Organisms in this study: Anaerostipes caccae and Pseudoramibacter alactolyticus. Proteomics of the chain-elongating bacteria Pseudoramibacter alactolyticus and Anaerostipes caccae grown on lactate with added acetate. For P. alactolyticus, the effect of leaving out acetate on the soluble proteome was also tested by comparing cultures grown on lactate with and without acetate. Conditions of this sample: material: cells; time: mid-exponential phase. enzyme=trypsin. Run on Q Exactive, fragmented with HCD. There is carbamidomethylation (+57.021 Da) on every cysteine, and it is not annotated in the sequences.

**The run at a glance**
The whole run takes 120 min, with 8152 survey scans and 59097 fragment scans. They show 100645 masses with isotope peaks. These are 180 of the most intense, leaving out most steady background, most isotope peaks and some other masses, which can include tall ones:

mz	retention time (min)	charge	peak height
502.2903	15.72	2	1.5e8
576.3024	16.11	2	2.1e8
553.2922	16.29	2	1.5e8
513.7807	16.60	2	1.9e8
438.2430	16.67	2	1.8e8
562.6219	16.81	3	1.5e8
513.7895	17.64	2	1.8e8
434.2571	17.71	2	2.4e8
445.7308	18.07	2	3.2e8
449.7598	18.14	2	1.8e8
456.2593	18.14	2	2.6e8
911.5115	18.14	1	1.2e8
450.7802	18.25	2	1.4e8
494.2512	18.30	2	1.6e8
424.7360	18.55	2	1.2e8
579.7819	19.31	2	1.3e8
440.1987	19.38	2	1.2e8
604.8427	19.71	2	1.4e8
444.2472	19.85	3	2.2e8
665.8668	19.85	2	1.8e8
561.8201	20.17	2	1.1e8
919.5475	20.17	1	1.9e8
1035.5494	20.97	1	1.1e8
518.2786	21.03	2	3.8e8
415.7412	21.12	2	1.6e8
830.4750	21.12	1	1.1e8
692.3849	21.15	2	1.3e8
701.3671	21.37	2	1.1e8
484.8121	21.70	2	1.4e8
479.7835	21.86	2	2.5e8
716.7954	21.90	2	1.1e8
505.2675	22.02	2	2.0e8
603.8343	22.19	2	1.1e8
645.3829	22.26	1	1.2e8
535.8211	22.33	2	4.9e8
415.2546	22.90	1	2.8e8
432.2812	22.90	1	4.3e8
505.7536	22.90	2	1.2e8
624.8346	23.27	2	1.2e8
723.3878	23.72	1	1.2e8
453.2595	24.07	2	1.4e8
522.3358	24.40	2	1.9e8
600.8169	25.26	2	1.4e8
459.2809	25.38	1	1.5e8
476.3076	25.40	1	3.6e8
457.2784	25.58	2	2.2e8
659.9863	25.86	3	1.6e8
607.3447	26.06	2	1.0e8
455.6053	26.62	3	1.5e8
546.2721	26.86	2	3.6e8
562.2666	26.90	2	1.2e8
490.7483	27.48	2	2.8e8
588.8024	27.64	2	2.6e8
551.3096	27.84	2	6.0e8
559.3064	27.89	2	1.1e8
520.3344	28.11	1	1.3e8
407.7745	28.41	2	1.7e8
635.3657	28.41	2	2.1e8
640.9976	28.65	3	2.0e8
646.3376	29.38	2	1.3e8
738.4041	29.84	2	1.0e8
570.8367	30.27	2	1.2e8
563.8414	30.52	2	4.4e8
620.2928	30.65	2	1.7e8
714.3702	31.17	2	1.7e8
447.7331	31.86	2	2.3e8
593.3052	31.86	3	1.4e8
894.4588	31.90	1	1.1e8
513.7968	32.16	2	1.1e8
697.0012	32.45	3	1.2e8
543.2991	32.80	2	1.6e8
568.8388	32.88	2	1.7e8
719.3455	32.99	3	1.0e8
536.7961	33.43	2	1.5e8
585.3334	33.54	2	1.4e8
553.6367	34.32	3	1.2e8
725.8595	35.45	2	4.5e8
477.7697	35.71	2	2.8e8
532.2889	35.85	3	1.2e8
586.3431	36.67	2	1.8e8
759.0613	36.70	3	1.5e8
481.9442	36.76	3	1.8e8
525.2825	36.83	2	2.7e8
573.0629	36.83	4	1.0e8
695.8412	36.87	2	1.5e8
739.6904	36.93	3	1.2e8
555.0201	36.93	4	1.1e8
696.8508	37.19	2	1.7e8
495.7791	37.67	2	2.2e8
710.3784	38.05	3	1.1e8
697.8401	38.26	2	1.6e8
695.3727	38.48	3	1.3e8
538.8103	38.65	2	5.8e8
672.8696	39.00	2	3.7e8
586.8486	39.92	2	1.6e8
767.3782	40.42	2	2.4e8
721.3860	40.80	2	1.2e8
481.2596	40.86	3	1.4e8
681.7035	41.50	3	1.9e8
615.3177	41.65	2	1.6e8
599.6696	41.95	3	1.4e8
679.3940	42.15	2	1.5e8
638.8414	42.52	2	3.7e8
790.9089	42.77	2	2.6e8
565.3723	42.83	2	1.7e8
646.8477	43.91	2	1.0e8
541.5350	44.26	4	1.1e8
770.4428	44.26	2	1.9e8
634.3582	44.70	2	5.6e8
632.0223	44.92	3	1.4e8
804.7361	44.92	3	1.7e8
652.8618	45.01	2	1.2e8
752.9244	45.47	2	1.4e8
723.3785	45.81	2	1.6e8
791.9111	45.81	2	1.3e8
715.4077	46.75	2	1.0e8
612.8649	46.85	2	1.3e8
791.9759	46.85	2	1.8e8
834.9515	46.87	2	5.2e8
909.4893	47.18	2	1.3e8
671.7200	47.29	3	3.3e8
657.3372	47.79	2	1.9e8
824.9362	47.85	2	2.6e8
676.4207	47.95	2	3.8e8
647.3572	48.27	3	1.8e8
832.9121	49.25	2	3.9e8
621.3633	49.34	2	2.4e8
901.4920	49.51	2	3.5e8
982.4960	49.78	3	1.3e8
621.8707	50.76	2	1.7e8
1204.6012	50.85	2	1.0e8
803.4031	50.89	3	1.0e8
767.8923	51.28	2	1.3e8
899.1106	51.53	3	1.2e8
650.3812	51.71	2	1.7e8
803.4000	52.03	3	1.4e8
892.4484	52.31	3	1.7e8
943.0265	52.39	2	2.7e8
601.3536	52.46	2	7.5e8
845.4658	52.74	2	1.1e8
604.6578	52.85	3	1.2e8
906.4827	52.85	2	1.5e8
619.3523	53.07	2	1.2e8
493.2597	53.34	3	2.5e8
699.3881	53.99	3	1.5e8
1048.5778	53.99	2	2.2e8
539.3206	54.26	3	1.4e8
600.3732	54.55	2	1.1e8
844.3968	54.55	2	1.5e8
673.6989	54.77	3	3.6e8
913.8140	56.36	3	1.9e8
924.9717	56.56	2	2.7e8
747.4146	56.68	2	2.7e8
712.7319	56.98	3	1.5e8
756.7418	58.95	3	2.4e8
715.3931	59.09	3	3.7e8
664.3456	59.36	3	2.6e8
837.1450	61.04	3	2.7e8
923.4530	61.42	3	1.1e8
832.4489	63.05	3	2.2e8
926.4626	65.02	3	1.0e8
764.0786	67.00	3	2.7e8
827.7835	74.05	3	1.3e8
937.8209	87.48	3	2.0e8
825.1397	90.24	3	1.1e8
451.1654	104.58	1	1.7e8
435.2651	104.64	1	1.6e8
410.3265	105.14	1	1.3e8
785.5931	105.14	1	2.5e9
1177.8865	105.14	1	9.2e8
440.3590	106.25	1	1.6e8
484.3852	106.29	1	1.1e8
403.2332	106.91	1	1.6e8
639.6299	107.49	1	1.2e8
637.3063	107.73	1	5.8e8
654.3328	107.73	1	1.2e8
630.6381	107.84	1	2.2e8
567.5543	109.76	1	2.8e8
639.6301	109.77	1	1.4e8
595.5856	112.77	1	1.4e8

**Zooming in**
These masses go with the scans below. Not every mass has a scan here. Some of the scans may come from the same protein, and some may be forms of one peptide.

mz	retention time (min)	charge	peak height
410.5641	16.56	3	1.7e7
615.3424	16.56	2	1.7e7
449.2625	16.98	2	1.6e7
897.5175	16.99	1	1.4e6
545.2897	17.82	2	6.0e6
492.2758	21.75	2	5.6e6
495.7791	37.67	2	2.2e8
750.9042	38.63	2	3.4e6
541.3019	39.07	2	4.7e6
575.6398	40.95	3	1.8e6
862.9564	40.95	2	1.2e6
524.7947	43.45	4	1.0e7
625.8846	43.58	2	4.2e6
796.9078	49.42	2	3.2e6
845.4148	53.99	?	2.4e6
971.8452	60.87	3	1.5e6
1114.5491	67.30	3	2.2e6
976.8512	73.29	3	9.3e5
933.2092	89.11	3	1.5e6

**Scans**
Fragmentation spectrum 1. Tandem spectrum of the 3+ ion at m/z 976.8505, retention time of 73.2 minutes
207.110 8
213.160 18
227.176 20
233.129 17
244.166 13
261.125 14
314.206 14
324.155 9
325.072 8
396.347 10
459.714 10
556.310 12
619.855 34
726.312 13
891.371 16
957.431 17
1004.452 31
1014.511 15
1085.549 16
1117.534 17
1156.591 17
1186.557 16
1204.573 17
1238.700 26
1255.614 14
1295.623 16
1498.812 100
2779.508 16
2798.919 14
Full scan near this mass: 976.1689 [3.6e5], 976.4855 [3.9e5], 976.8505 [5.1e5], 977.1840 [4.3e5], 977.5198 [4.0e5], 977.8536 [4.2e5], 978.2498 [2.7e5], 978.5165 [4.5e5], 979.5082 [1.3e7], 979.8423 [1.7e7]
Peptide candidates: {"VITPPETTM(+15.99)SMIIPYPTLEEAIAAVPK": "outside chance", "VITPPETTMSM(+15.99)IIPYPTLEEAIAAVPK": "outside chance"}
Peak annotations under the best match: 244.166: y2+ +PK; 1238.700: y12+; 619.855: y12++; 1498.812: y14+ +PY; 213.160: b2+ +VI; 314.206: b3+ +T; 1204.573: b11+; 1186.557: b11-H2O+; 227.176: II internal; 233.129: PY-CO internal; 261.125: PY internal; 324.155: PPE internal

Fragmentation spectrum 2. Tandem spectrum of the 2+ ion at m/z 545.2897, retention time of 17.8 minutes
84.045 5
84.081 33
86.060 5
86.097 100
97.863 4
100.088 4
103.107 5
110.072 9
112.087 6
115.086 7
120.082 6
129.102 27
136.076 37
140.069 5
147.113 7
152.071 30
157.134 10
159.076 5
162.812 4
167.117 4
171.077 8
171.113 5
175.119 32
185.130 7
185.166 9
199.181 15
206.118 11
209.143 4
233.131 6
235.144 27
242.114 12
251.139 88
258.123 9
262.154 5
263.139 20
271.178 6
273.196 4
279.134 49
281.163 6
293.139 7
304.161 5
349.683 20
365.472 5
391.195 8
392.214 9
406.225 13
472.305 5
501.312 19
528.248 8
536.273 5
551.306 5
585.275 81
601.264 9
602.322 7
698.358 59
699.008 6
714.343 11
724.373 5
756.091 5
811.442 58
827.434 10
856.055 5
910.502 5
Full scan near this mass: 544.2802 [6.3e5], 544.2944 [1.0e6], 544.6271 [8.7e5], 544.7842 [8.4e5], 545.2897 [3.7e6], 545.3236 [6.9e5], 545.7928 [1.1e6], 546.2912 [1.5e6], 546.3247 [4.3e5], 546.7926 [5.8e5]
Peptide candidates: unassigned

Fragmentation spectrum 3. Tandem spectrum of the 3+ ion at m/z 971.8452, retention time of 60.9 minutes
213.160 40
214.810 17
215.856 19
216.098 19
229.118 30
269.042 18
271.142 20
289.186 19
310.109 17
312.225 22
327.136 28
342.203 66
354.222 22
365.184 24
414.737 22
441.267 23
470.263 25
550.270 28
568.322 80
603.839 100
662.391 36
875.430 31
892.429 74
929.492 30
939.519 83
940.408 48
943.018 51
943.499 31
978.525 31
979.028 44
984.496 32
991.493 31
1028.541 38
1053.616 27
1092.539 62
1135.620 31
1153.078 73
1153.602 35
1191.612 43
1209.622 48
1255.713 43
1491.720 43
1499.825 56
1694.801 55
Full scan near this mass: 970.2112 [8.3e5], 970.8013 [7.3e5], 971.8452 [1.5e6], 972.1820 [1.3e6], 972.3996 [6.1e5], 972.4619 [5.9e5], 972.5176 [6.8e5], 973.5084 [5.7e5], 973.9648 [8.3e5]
Peptide candidates: {"IPTPAGSTTILTAVVDGQVTVDQVNAAM(+15.99)K": "probable"}
Peak annotations: 365.184: y3+ +AM(+15.99)K; 550.270: y5+ +NA; 892.429: y8+ +DQV; 991.493: y9+ +V; 1092.539: y10+ +T; 1191.612: y11+ +V; 1491.720: y14+ +DGQ; 939.519: b10+; 1028.541: y10-CH4SO+; 216.098: AGS internal

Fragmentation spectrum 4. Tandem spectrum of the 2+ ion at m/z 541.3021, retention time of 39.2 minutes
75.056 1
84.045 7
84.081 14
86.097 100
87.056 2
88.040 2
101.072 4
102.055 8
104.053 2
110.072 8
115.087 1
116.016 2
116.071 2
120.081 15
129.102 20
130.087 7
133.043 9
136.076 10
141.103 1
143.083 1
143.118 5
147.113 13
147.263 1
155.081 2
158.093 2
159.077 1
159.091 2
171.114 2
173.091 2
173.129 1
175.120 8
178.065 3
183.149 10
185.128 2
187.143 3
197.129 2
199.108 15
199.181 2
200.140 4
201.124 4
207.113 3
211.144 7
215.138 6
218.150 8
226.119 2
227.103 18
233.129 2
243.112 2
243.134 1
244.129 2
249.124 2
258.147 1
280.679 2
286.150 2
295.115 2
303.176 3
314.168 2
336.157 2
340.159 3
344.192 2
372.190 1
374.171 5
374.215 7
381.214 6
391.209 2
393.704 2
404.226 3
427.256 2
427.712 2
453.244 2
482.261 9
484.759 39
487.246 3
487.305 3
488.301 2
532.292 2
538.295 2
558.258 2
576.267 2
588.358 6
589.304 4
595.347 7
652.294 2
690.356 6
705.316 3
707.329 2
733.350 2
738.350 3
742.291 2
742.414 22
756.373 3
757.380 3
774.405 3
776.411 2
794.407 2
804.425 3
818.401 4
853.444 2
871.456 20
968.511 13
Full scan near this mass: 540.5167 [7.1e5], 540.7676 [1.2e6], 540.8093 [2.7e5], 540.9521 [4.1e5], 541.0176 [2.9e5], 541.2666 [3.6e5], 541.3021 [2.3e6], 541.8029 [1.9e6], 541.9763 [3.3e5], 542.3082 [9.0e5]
Peptide candidates: {"IPEFLTYAK": "secure"}
Peak annotations: 147.113: y1+ +K; 218.150: y2+ +A; 381.214: y3+ +Y; 482.261: y4+ +T; 595.347: y5+ +L; 742.414: y6+ +F; 871.456: y7+ +E; 968.511: y8+ +P; 484.759: y8++; 211.144: b2+ +IP; 129.102: y1-H2O+; 130.087: y1-NH3+; 200.140: y2-H2O+; 201.124: y2-NH3+; 853.444: y7-H2O+; 183.149: a2+; 532.292: precursor-H2O++; 187.143: LT-CO internal; 197.129: LT-H2O internal; 199.108: PE-CO internal; 215.138: LT internal; 227.103: PE internal; 336.157: TYA internal; 374.171: PEF internal; 84.045: immonium E-H2O; 84.081: immonium K-NH3; 86.097: immonium L/I; 102.055: immonium E; 120.081: immonium F; 136.076: immonium Y

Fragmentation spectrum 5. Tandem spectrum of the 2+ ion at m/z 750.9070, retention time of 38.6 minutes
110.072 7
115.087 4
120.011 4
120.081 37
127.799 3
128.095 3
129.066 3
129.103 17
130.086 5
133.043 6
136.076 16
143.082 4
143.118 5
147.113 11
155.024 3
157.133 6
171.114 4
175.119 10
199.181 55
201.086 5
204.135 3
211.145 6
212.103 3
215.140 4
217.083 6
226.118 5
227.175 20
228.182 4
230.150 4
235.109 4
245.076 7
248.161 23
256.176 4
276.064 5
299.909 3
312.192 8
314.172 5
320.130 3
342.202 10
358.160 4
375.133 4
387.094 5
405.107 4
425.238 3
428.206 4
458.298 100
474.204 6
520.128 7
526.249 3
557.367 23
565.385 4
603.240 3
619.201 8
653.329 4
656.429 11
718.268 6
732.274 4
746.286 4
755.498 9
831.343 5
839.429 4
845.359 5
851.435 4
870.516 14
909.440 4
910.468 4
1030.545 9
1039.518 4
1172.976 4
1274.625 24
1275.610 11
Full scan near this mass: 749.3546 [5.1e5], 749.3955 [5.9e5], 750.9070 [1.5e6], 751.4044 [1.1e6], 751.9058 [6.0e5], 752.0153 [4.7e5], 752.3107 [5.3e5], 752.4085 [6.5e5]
Peptide candidates: {"LLDECDVVVPITK": "secure"}
Peak annotations: 147.113: y1+ +K; 248.161: y2+ +T; 458.298: y4+ +PI; 557.367: y5+ +V; 656.429: y6+ +V; 755.498: y7+ +V; 870.516: y8+ +D; 1030.545: y9+ +C; 1274.625: y11+ +DE; 227.175: b2+ +LL; 342.202: b3+ +D; 845.359: b7+; 129.103: y1-H2O+; 130.086: y1-NH3+; 230.150: y2-H2O+; 199.181: a2+; 211.145: PI internal; 215.140: IT internal; 217.083: DE-CO internal; 245.076: DE internal; 276.064: CD internal; 312.192: PIT internal; 314.172: DVV internal; 358.160: LDE internal; 375.133: CDV internal; 387.094: DEC-H2O internal; 405.107: DEC internal; 474.204: CDVV internal; 133.043: immonium C(cam); 228.182: b2+ iso1

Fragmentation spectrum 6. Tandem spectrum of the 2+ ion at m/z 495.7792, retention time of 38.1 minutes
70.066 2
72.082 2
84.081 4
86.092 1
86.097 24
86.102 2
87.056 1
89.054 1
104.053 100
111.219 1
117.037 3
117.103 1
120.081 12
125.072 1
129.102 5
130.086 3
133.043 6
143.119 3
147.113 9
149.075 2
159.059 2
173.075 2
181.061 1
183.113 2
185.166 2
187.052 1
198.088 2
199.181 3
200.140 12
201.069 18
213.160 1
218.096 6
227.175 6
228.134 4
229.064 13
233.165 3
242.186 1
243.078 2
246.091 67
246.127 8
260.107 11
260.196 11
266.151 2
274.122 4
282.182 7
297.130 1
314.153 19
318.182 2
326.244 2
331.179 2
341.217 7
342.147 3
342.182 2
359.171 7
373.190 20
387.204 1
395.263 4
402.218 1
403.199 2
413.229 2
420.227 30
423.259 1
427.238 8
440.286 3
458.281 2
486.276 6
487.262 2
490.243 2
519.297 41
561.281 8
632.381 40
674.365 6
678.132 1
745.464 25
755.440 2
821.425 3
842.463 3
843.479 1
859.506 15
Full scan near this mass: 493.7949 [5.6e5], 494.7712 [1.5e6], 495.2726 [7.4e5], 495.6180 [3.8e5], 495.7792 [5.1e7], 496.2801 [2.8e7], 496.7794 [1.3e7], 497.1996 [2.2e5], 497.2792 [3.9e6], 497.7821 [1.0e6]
Peptide candidates: {"NMLAMLGIK": "favoured", "NMALMLGIK": "outside chance"}
Peak annotations under the best match: 147.113: y1+ +K; 260.196: y2+ +I; 632.381: y6+; 745.464: y7+ +L; 246.091: b2+ +NM; 359.171: b3+ +L; 129.102: y1-H2O+; 130.086: y1-NH3+; 242.186: y2-H2O+; 229.064: b2-NH3+; 342.147: b3-NH3+; 87.056: a1+; 218.096: a2+; 331.179: a3+; 487.262: precursor-NH3++; 373.190: AMLG internal; 84.081: immonium K-NH3; 86.097: immonium L/I; 104.053: immonium M

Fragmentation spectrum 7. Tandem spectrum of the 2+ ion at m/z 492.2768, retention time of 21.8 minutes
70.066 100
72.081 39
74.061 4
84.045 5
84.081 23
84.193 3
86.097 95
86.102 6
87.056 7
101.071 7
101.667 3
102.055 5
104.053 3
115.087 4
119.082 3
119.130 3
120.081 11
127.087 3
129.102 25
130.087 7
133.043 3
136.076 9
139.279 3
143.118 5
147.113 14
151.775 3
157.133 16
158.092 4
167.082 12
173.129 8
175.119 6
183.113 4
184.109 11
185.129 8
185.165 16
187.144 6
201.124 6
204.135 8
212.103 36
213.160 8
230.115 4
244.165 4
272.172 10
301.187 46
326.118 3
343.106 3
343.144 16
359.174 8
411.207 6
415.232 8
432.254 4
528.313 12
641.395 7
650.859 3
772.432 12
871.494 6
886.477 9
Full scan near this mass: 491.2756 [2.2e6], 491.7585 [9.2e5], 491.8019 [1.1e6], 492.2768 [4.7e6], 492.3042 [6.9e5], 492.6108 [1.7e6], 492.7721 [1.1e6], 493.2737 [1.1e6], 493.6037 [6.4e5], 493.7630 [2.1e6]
Peptide candidates: {"PNMILNPGK": "probable"}
Peak annotations: 147.113: y1+ +K; 204.135: y2+ +G; 301.187: y3+ +P; 415.232: y4+ +N; 528.313: y5+ +L; 641.395: y6+ +I; 772.432: y7+ +M; 886.477: y8+ +N; 212.103: b2+ +PN; 343.144: b3+ +M; 129.102: y1-H2O+; 130.087: y1-NH3+; 326.118: b3-NH3+; 184.109: a2+; 359.174: NMI internal; 70.066: immonium P; 84.081: immonium K-NH3; 86.097: immonium L/I; 87.056: immonium N; 104.053: immonium M

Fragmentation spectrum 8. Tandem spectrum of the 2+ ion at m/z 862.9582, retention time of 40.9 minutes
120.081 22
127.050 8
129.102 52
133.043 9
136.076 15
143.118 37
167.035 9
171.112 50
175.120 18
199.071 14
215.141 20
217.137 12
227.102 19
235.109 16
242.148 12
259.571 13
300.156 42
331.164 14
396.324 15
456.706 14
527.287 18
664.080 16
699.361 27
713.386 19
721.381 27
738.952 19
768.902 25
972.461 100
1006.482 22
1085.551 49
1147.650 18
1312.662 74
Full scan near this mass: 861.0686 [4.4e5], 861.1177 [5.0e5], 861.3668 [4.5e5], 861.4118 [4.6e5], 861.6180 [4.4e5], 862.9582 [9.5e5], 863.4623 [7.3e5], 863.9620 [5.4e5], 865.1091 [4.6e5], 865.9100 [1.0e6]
Peptide candidates: {"AVELGGLISGEHGIGMGK": "probable"}
Peak annotations: 699.361: y7+; 972.461: y10+ +SGE; 1085.551: y11+ +I; 1312.662: y14+ +GGL; 713.386: y15++ +L; 171.112: b2+ +AV; 300.156: b3+ +E; 527.287: b6+ +LGG; 129.102: y1-H2O+; 768.902: y16-H2O++; 143.118: a2+

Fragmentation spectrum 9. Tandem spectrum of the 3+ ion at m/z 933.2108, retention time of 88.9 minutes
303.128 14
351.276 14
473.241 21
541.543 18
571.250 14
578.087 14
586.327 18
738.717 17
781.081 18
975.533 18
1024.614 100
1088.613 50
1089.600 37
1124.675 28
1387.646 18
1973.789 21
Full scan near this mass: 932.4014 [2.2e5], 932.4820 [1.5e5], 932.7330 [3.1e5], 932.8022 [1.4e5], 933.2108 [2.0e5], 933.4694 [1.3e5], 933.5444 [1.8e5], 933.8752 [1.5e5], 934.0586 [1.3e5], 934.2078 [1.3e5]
Peptide candidates: {"ANHISPELLLPFVEIVPAGVVEIALR as its M+1 isotope": "uncertain"}
Peak annotations: 1024.614: y10+; 975.533: b9+; 1088.613: b10+ +L; 1089.600: b21-H2O++; 473.241: PFVE internal; 586.327: PFVEI internal

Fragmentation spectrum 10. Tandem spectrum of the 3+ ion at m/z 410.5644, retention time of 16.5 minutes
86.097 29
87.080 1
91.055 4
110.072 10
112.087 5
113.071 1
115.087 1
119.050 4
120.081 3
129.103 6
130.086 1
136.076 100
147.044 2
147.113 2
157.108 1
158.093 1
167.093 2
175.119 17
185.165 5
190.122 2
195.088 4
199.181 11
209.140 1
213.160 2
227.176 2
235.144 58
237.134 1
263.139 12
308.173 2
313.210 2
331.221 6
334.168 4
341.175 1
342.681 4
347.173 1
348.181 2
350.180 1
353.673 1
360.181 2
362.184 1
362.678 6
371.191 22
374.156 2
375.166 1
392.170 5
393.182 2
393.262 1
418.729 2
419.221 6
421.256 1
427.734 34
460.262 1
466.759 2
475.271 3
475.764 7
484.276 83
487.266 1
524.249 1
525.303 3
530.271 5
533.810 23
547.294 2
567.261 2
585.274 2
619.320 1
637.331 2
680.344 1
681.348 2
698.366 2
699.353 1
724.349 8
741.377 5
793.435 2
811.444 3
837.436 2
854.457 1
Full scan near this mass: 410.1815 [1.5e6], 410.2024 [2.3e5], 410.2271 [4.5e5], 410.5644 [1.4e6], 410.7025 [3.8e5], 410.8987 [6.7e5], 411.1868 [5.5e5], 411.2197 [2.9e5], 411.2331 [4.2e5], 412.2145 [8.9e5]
Peptide candidates: {"YVIIGHSERR": "uncertain", "YVILGHSERR": "uncertain"}
Peak annotations under the best match: 175.119: y1+ +R; 331.221: y2+ +R; 460.262: y3+ +E; 547.294: y4+ +S; 342.681: y5++ +H; 741.377: y6+ +G; 371.191: y6++; 854.457: y7+ +I; 427.734: y7++; 484.276: y8++ +I; 533.810: y9++ +V; 263.139: b2+ +YV; 157.108: y1-H2O+; 158.093: y1-NH3+; 313.210: y2-H2O+; 530.271: y4-NH3+; 334.168: y5-NH3++; 724.349: y6-NH3+; 362.184: y6-H2O++; 362.678: y6-NH3++; 837.436: y7-NH3+; 418.729: y7-H2O++; 419.221: y7-NH3++; 475.271: y8-H2O++; 475.764: y8-NH3++; 235.144: a2+; 167.093: GH-CO internal; 185.165: VI-CO internal; 195.088: GH internal; 199.181: II-CO internal; 213.160: VI internal; 227.176: II internal; 308.173: IGH internal; 421.256: IIGH internal; 86.097: immonium L/I; 110.072: immonium H; 112.087: immonium R-NH3; 136.076: immonium Y

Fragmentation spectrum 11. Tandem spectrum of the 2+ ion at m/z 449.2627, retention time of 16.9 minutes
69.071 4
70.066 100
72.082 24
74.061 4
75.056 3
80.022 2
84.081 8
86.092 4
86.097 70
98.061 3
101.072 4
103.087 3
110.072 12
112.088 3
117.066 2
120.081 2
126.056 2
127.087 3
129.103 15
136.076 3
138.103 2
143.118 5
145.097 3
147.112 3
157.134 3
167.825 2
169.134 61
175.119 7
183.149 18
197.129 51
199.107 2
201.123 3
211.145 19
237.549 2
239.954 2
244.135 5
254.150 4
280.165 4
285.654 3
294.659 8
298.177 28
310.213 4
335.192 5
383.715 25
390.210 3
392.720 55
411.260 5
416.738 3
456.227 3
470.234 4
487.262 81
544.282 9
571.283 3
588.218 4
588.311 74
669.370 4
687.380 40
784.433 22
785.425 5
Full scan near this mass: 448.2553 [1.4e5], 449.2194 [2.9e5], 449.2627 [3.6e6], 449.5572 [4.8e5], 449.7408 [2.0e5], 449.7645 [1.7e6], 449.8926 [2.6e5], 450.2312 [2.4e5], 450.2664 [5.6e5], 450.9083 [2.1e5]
Peptide candidates: {"IPVTPSGAR": "secure"}
Peak annotations: 175.119: y1+ +R; 390.210: y4+ +SGA; 487.262: y5+ +P; 244.135: y5++; 588.311: y6+ +T; 294.659: y6++; 687.380: y7+ +V; 784.433: y8+ +P; 392.720: y8++; 211.145: b2+ +IP; 310.213: b3+ +V; 411.260: b4+ +T; 470.234: y5-NH3+; 571.283: y6-NH3+; 285.654: y6-H2O++; 669.370: y7-H2O+; 383.715: y8-H2O++; 183.149: a2+; 169.134: PV-CO internal; 197.129: PV internal; 199.107: TP internal; 201.123: VT internal; 280.165: PVT-H2O internal; 298.177: PVT internal; 70.066: immonium P; 72.082: immonium V; 74.061: immonium T; 86.097: immonium L/I; 112.088: immonium R-NH3

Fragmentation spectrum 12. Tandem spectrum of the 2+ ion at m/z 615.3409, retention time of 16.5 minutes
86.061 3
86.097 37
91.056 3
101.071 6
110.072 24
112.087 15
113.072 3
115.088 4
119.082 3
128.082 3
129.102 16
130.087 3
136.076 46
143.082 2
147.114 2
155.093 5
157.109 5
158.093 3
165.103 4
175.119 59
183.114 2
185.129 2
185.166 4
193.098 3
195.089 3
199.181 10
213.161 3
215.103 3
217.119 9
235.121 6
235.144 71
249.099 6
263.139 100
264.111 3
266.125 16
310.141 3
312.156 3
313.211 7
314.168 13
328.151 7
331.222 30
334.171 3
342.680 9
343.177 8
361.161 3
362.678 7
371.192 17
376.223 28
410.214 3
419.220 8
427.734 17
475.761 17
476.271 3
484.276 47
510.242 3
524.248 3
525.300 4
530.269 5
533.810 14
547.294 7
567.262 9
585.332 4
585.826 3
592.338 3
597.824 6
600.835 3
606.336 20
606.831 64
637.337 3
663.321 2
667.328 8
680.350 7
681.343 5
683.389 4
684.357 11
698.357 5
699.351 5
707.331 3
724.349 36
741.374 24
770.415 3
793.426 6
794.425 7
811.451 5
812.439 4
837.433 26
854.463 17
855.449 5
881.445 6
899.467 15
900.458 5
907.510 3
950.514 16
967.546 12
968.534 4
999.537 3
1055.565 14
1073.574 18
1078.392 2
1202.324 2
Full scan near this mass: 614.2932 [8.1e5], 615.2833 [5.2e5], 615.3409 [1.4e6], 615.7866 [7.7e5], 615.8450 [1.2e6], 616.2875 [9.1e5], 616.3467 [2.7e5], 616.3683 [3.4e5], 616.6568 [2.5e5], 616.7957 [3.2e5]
Peptide candidates: {"YVIIGHSERR": "uncertain", "YVILGHSERR": "uncertain"}
Peak annotations under the best match: 175.119: y1+ +R; 331.222: y2+ +R; 547.294: y4+ +SE; 684.357: y5+ +H; 342.680: y5++; 741.374: y6+ +G; 371.192: y6++; 854.463: y7+ +I; 427.734: y7++; 967.546: y8+ +I; 484.276: y8++; 533.810: y9++ +V; 263.139: b2+ +YV; 376.223: b3+ +I; 683.389: b6+ +IGH; 770.415: b7+ +S; 899.467: b8+ +E; 1055.565: b9+ +R; 157.109: y1-H2O+; 158.093: y1-NH3+; 313.211: y2-H2O+; 530.269: y4-NH3+; 667.328: y5-NH3+; 334.171: y5-NH3++; 724.349: y6-NH3+; 362.678: y6-NH3++; 837.433: y7-NH3+; 419.220: y7-NH3++; 950.514: y8-NH3+; 475.761: y8-NH3++; 525.300: y9-NH3++; 881.445: b8-H2O+; 235.144: a2+; 606.336: precursor-H2O++; 606.831: precursor-NH3++; 185.166: VI-CO internal; 195.089: GH internal; 213.161: VI internal; 510.242: HSER internal; 86.097: immonium L/I; 110.072: immonium H; 112.087: immonium R-NH3; 136.076: immonium Y

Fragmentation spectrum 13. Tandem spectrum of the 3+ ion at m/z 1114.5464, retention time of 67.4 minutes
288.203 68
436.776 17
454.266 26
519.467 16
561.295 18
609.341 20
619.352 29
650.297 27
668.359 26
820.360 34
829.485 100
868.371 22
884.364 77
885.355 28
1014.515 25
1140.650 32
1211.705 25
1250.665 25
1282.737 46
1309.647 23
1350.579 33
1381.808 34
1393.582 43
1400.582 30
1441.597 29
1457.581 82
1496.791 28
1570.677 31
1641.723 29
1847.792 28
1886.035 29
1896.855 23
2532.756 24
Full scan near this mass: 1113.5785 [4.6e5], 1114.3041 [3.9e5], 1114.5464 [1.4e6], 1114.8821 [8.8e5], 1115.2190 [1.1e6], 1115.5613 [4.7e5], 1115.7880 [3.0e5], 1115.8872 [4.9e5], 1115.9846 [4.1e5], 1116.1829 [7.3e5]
Peptide candidates: not identified

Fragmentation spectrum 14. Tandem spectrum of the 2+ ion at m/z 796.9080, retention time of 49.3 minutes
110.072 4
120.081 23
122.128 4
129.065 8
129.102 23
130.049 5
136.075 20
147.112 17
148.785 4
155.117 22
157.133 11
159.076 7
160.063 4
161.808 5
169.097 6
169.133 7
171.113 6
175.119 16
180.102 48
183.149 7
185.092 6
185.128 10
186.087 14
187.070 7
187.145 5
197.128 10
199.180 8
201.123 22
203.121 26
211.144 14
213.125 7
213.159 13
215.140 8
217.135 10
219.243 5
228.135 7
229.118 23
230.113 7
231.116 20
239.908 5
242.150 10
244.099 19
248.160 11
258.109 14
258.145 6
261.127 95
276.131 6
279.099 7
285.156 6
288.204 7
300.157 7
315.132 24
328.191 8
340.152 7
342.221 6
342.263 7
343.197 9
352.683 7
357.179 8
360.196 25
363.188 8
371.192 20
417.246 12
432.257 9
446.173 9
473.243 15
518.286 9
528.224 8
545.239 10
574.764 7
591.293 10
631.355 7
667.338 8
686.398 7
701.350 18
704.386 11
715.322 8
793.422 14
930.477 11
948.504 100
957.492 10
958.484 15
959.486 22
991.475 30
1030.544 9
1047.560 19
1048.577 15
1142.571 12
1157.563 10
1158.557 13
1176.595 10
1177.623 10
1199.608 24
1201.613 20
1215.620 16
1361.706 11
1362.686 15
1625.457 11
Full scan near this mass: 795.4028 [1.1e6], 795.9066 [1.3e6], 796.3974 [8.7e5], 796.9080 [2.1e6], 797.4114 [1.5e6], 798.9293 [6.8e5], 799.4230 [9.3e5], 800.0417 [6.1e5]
Peptide candidates: unidentified

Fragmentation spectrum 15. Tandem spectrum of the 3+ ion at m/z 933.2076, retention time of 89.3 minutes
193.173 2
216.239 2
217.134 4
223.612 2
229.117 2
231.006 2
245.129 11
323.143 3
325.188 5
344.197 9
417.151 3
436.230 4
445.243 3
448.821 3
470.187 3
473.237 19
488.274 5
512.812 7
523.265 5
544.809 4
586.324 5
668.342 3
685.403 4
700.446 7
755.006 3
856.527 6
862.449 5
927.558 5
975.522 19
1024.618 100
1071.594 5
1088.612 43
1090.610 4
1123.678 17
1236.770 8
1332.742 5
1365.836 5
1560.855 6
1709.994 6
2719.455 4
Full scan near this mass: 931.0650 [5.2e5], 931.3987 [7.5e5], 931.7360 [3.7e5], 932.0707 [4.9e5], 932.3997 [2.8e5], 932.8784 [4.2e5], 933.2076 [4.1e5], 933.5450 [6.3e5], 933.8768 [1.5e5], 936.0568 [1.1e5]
Peptide candidates: {"ANHISPELLLPFVEIVPAGVVEIALR as its M+1 isotope": "secure"}
Peak annotations: 700.446: y6+; 856.527: y8+ +GV; 927.558: y9+ +A; 1024.618: y10+ +P; 512.812: y10++; 1123.678: y11+ +V; 1236.770: y12+ +I; 1365.836: y13+ +E; 323.143: b3+ +ANH; 436.230: b4+ +I; 523.265: b5+ +S; 862.449: b8+ +PEL; 975.522: b9+ +L; 488.274: b9++; 1088.612: b10+ +L; 544.809: b10++; 1332.742: b12+ +PF; 1560.855: b14+ +VE; 1071.594: b10-NH3+; 217.134: PF-CO internal; 229.117: VE internal; 245.129: PF internal; 325.188: VPAG internal; 344.197: PFV internal; 473.237: PFVE internal; 586.324: PFVEI internal

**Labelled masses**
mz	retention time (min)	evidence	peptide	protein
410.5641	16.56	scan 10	YVIIGHSERR (I or L uncertain)	tpiA
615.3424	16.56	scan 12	YVIIGHSERR (I or L uncertain)	tpiA
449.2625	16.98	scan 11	IPVTPSGAR	Putative glycolate oxidase, subunit GlcD (E6MHP5)
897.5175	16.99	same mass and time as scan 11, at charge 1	IPVTPSGAR	Putative glycolate oxidase, subunit GlcD (E6MHP5)
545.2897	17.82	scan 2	unknown	-
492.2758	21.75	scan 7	PNMILNPGK	Putative glycolate oxidase, subunit GlcD (E6MHP5)
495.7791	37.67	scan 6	NMLAMLGIK (uncertain)	-
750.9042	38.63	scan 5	LLDECDVVVPITK	Putative glycolate oxidase, subunit GlcD (E6MHP5)
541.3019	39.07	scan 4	IPEFLTYAK	Putative glycolate oxidase, subunit GlcD (E6MHP5)
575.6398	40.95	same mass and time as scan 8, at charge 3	AVELGGLISGEHGIGMGK	Putative glycolate oxidase, subunit GlcD (E6MHP5)
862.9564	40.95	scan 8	AVELGGLISGEHGIGMGK	Putative glycolate oxidase, subunit GlcD (E6MHP5)
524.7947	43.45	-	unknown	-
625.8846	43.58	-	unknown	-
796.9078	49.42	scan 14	unknown	-
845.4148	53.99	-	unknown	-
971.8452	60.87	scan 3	IPTPAGSTTILTAVVDGQVTVDQVNAAM(+15.99)K	gap
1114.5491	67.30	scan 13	unknown	-
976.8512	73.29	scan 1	VITPPETTM(+15.99)SMIIPYPTLEEAIAAVPK (only a guess)	Putative glycolate oxidase, subunit GlcD (E6MHP5), if the peptide is right
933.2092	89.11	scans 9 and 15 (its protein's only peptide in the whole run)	ANHISPELLLPFVEIVPAGVVEIALR as its M+1 isotope	Uncharacterized protein (B0MDW9) (rests on one peptide)

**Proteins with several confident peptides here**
- Scans 4, 5, 7, 8 and 11: 5 peptides of Putative glycolate oxidase, subunit GlcD (HMP0721_1530, E6MHP5, Pseudoramibacter alactolyticus). These scans cover residues 72-80, 349-370, 420-437 and 462-470 of its 478 residues. Scan 1 may belong here too.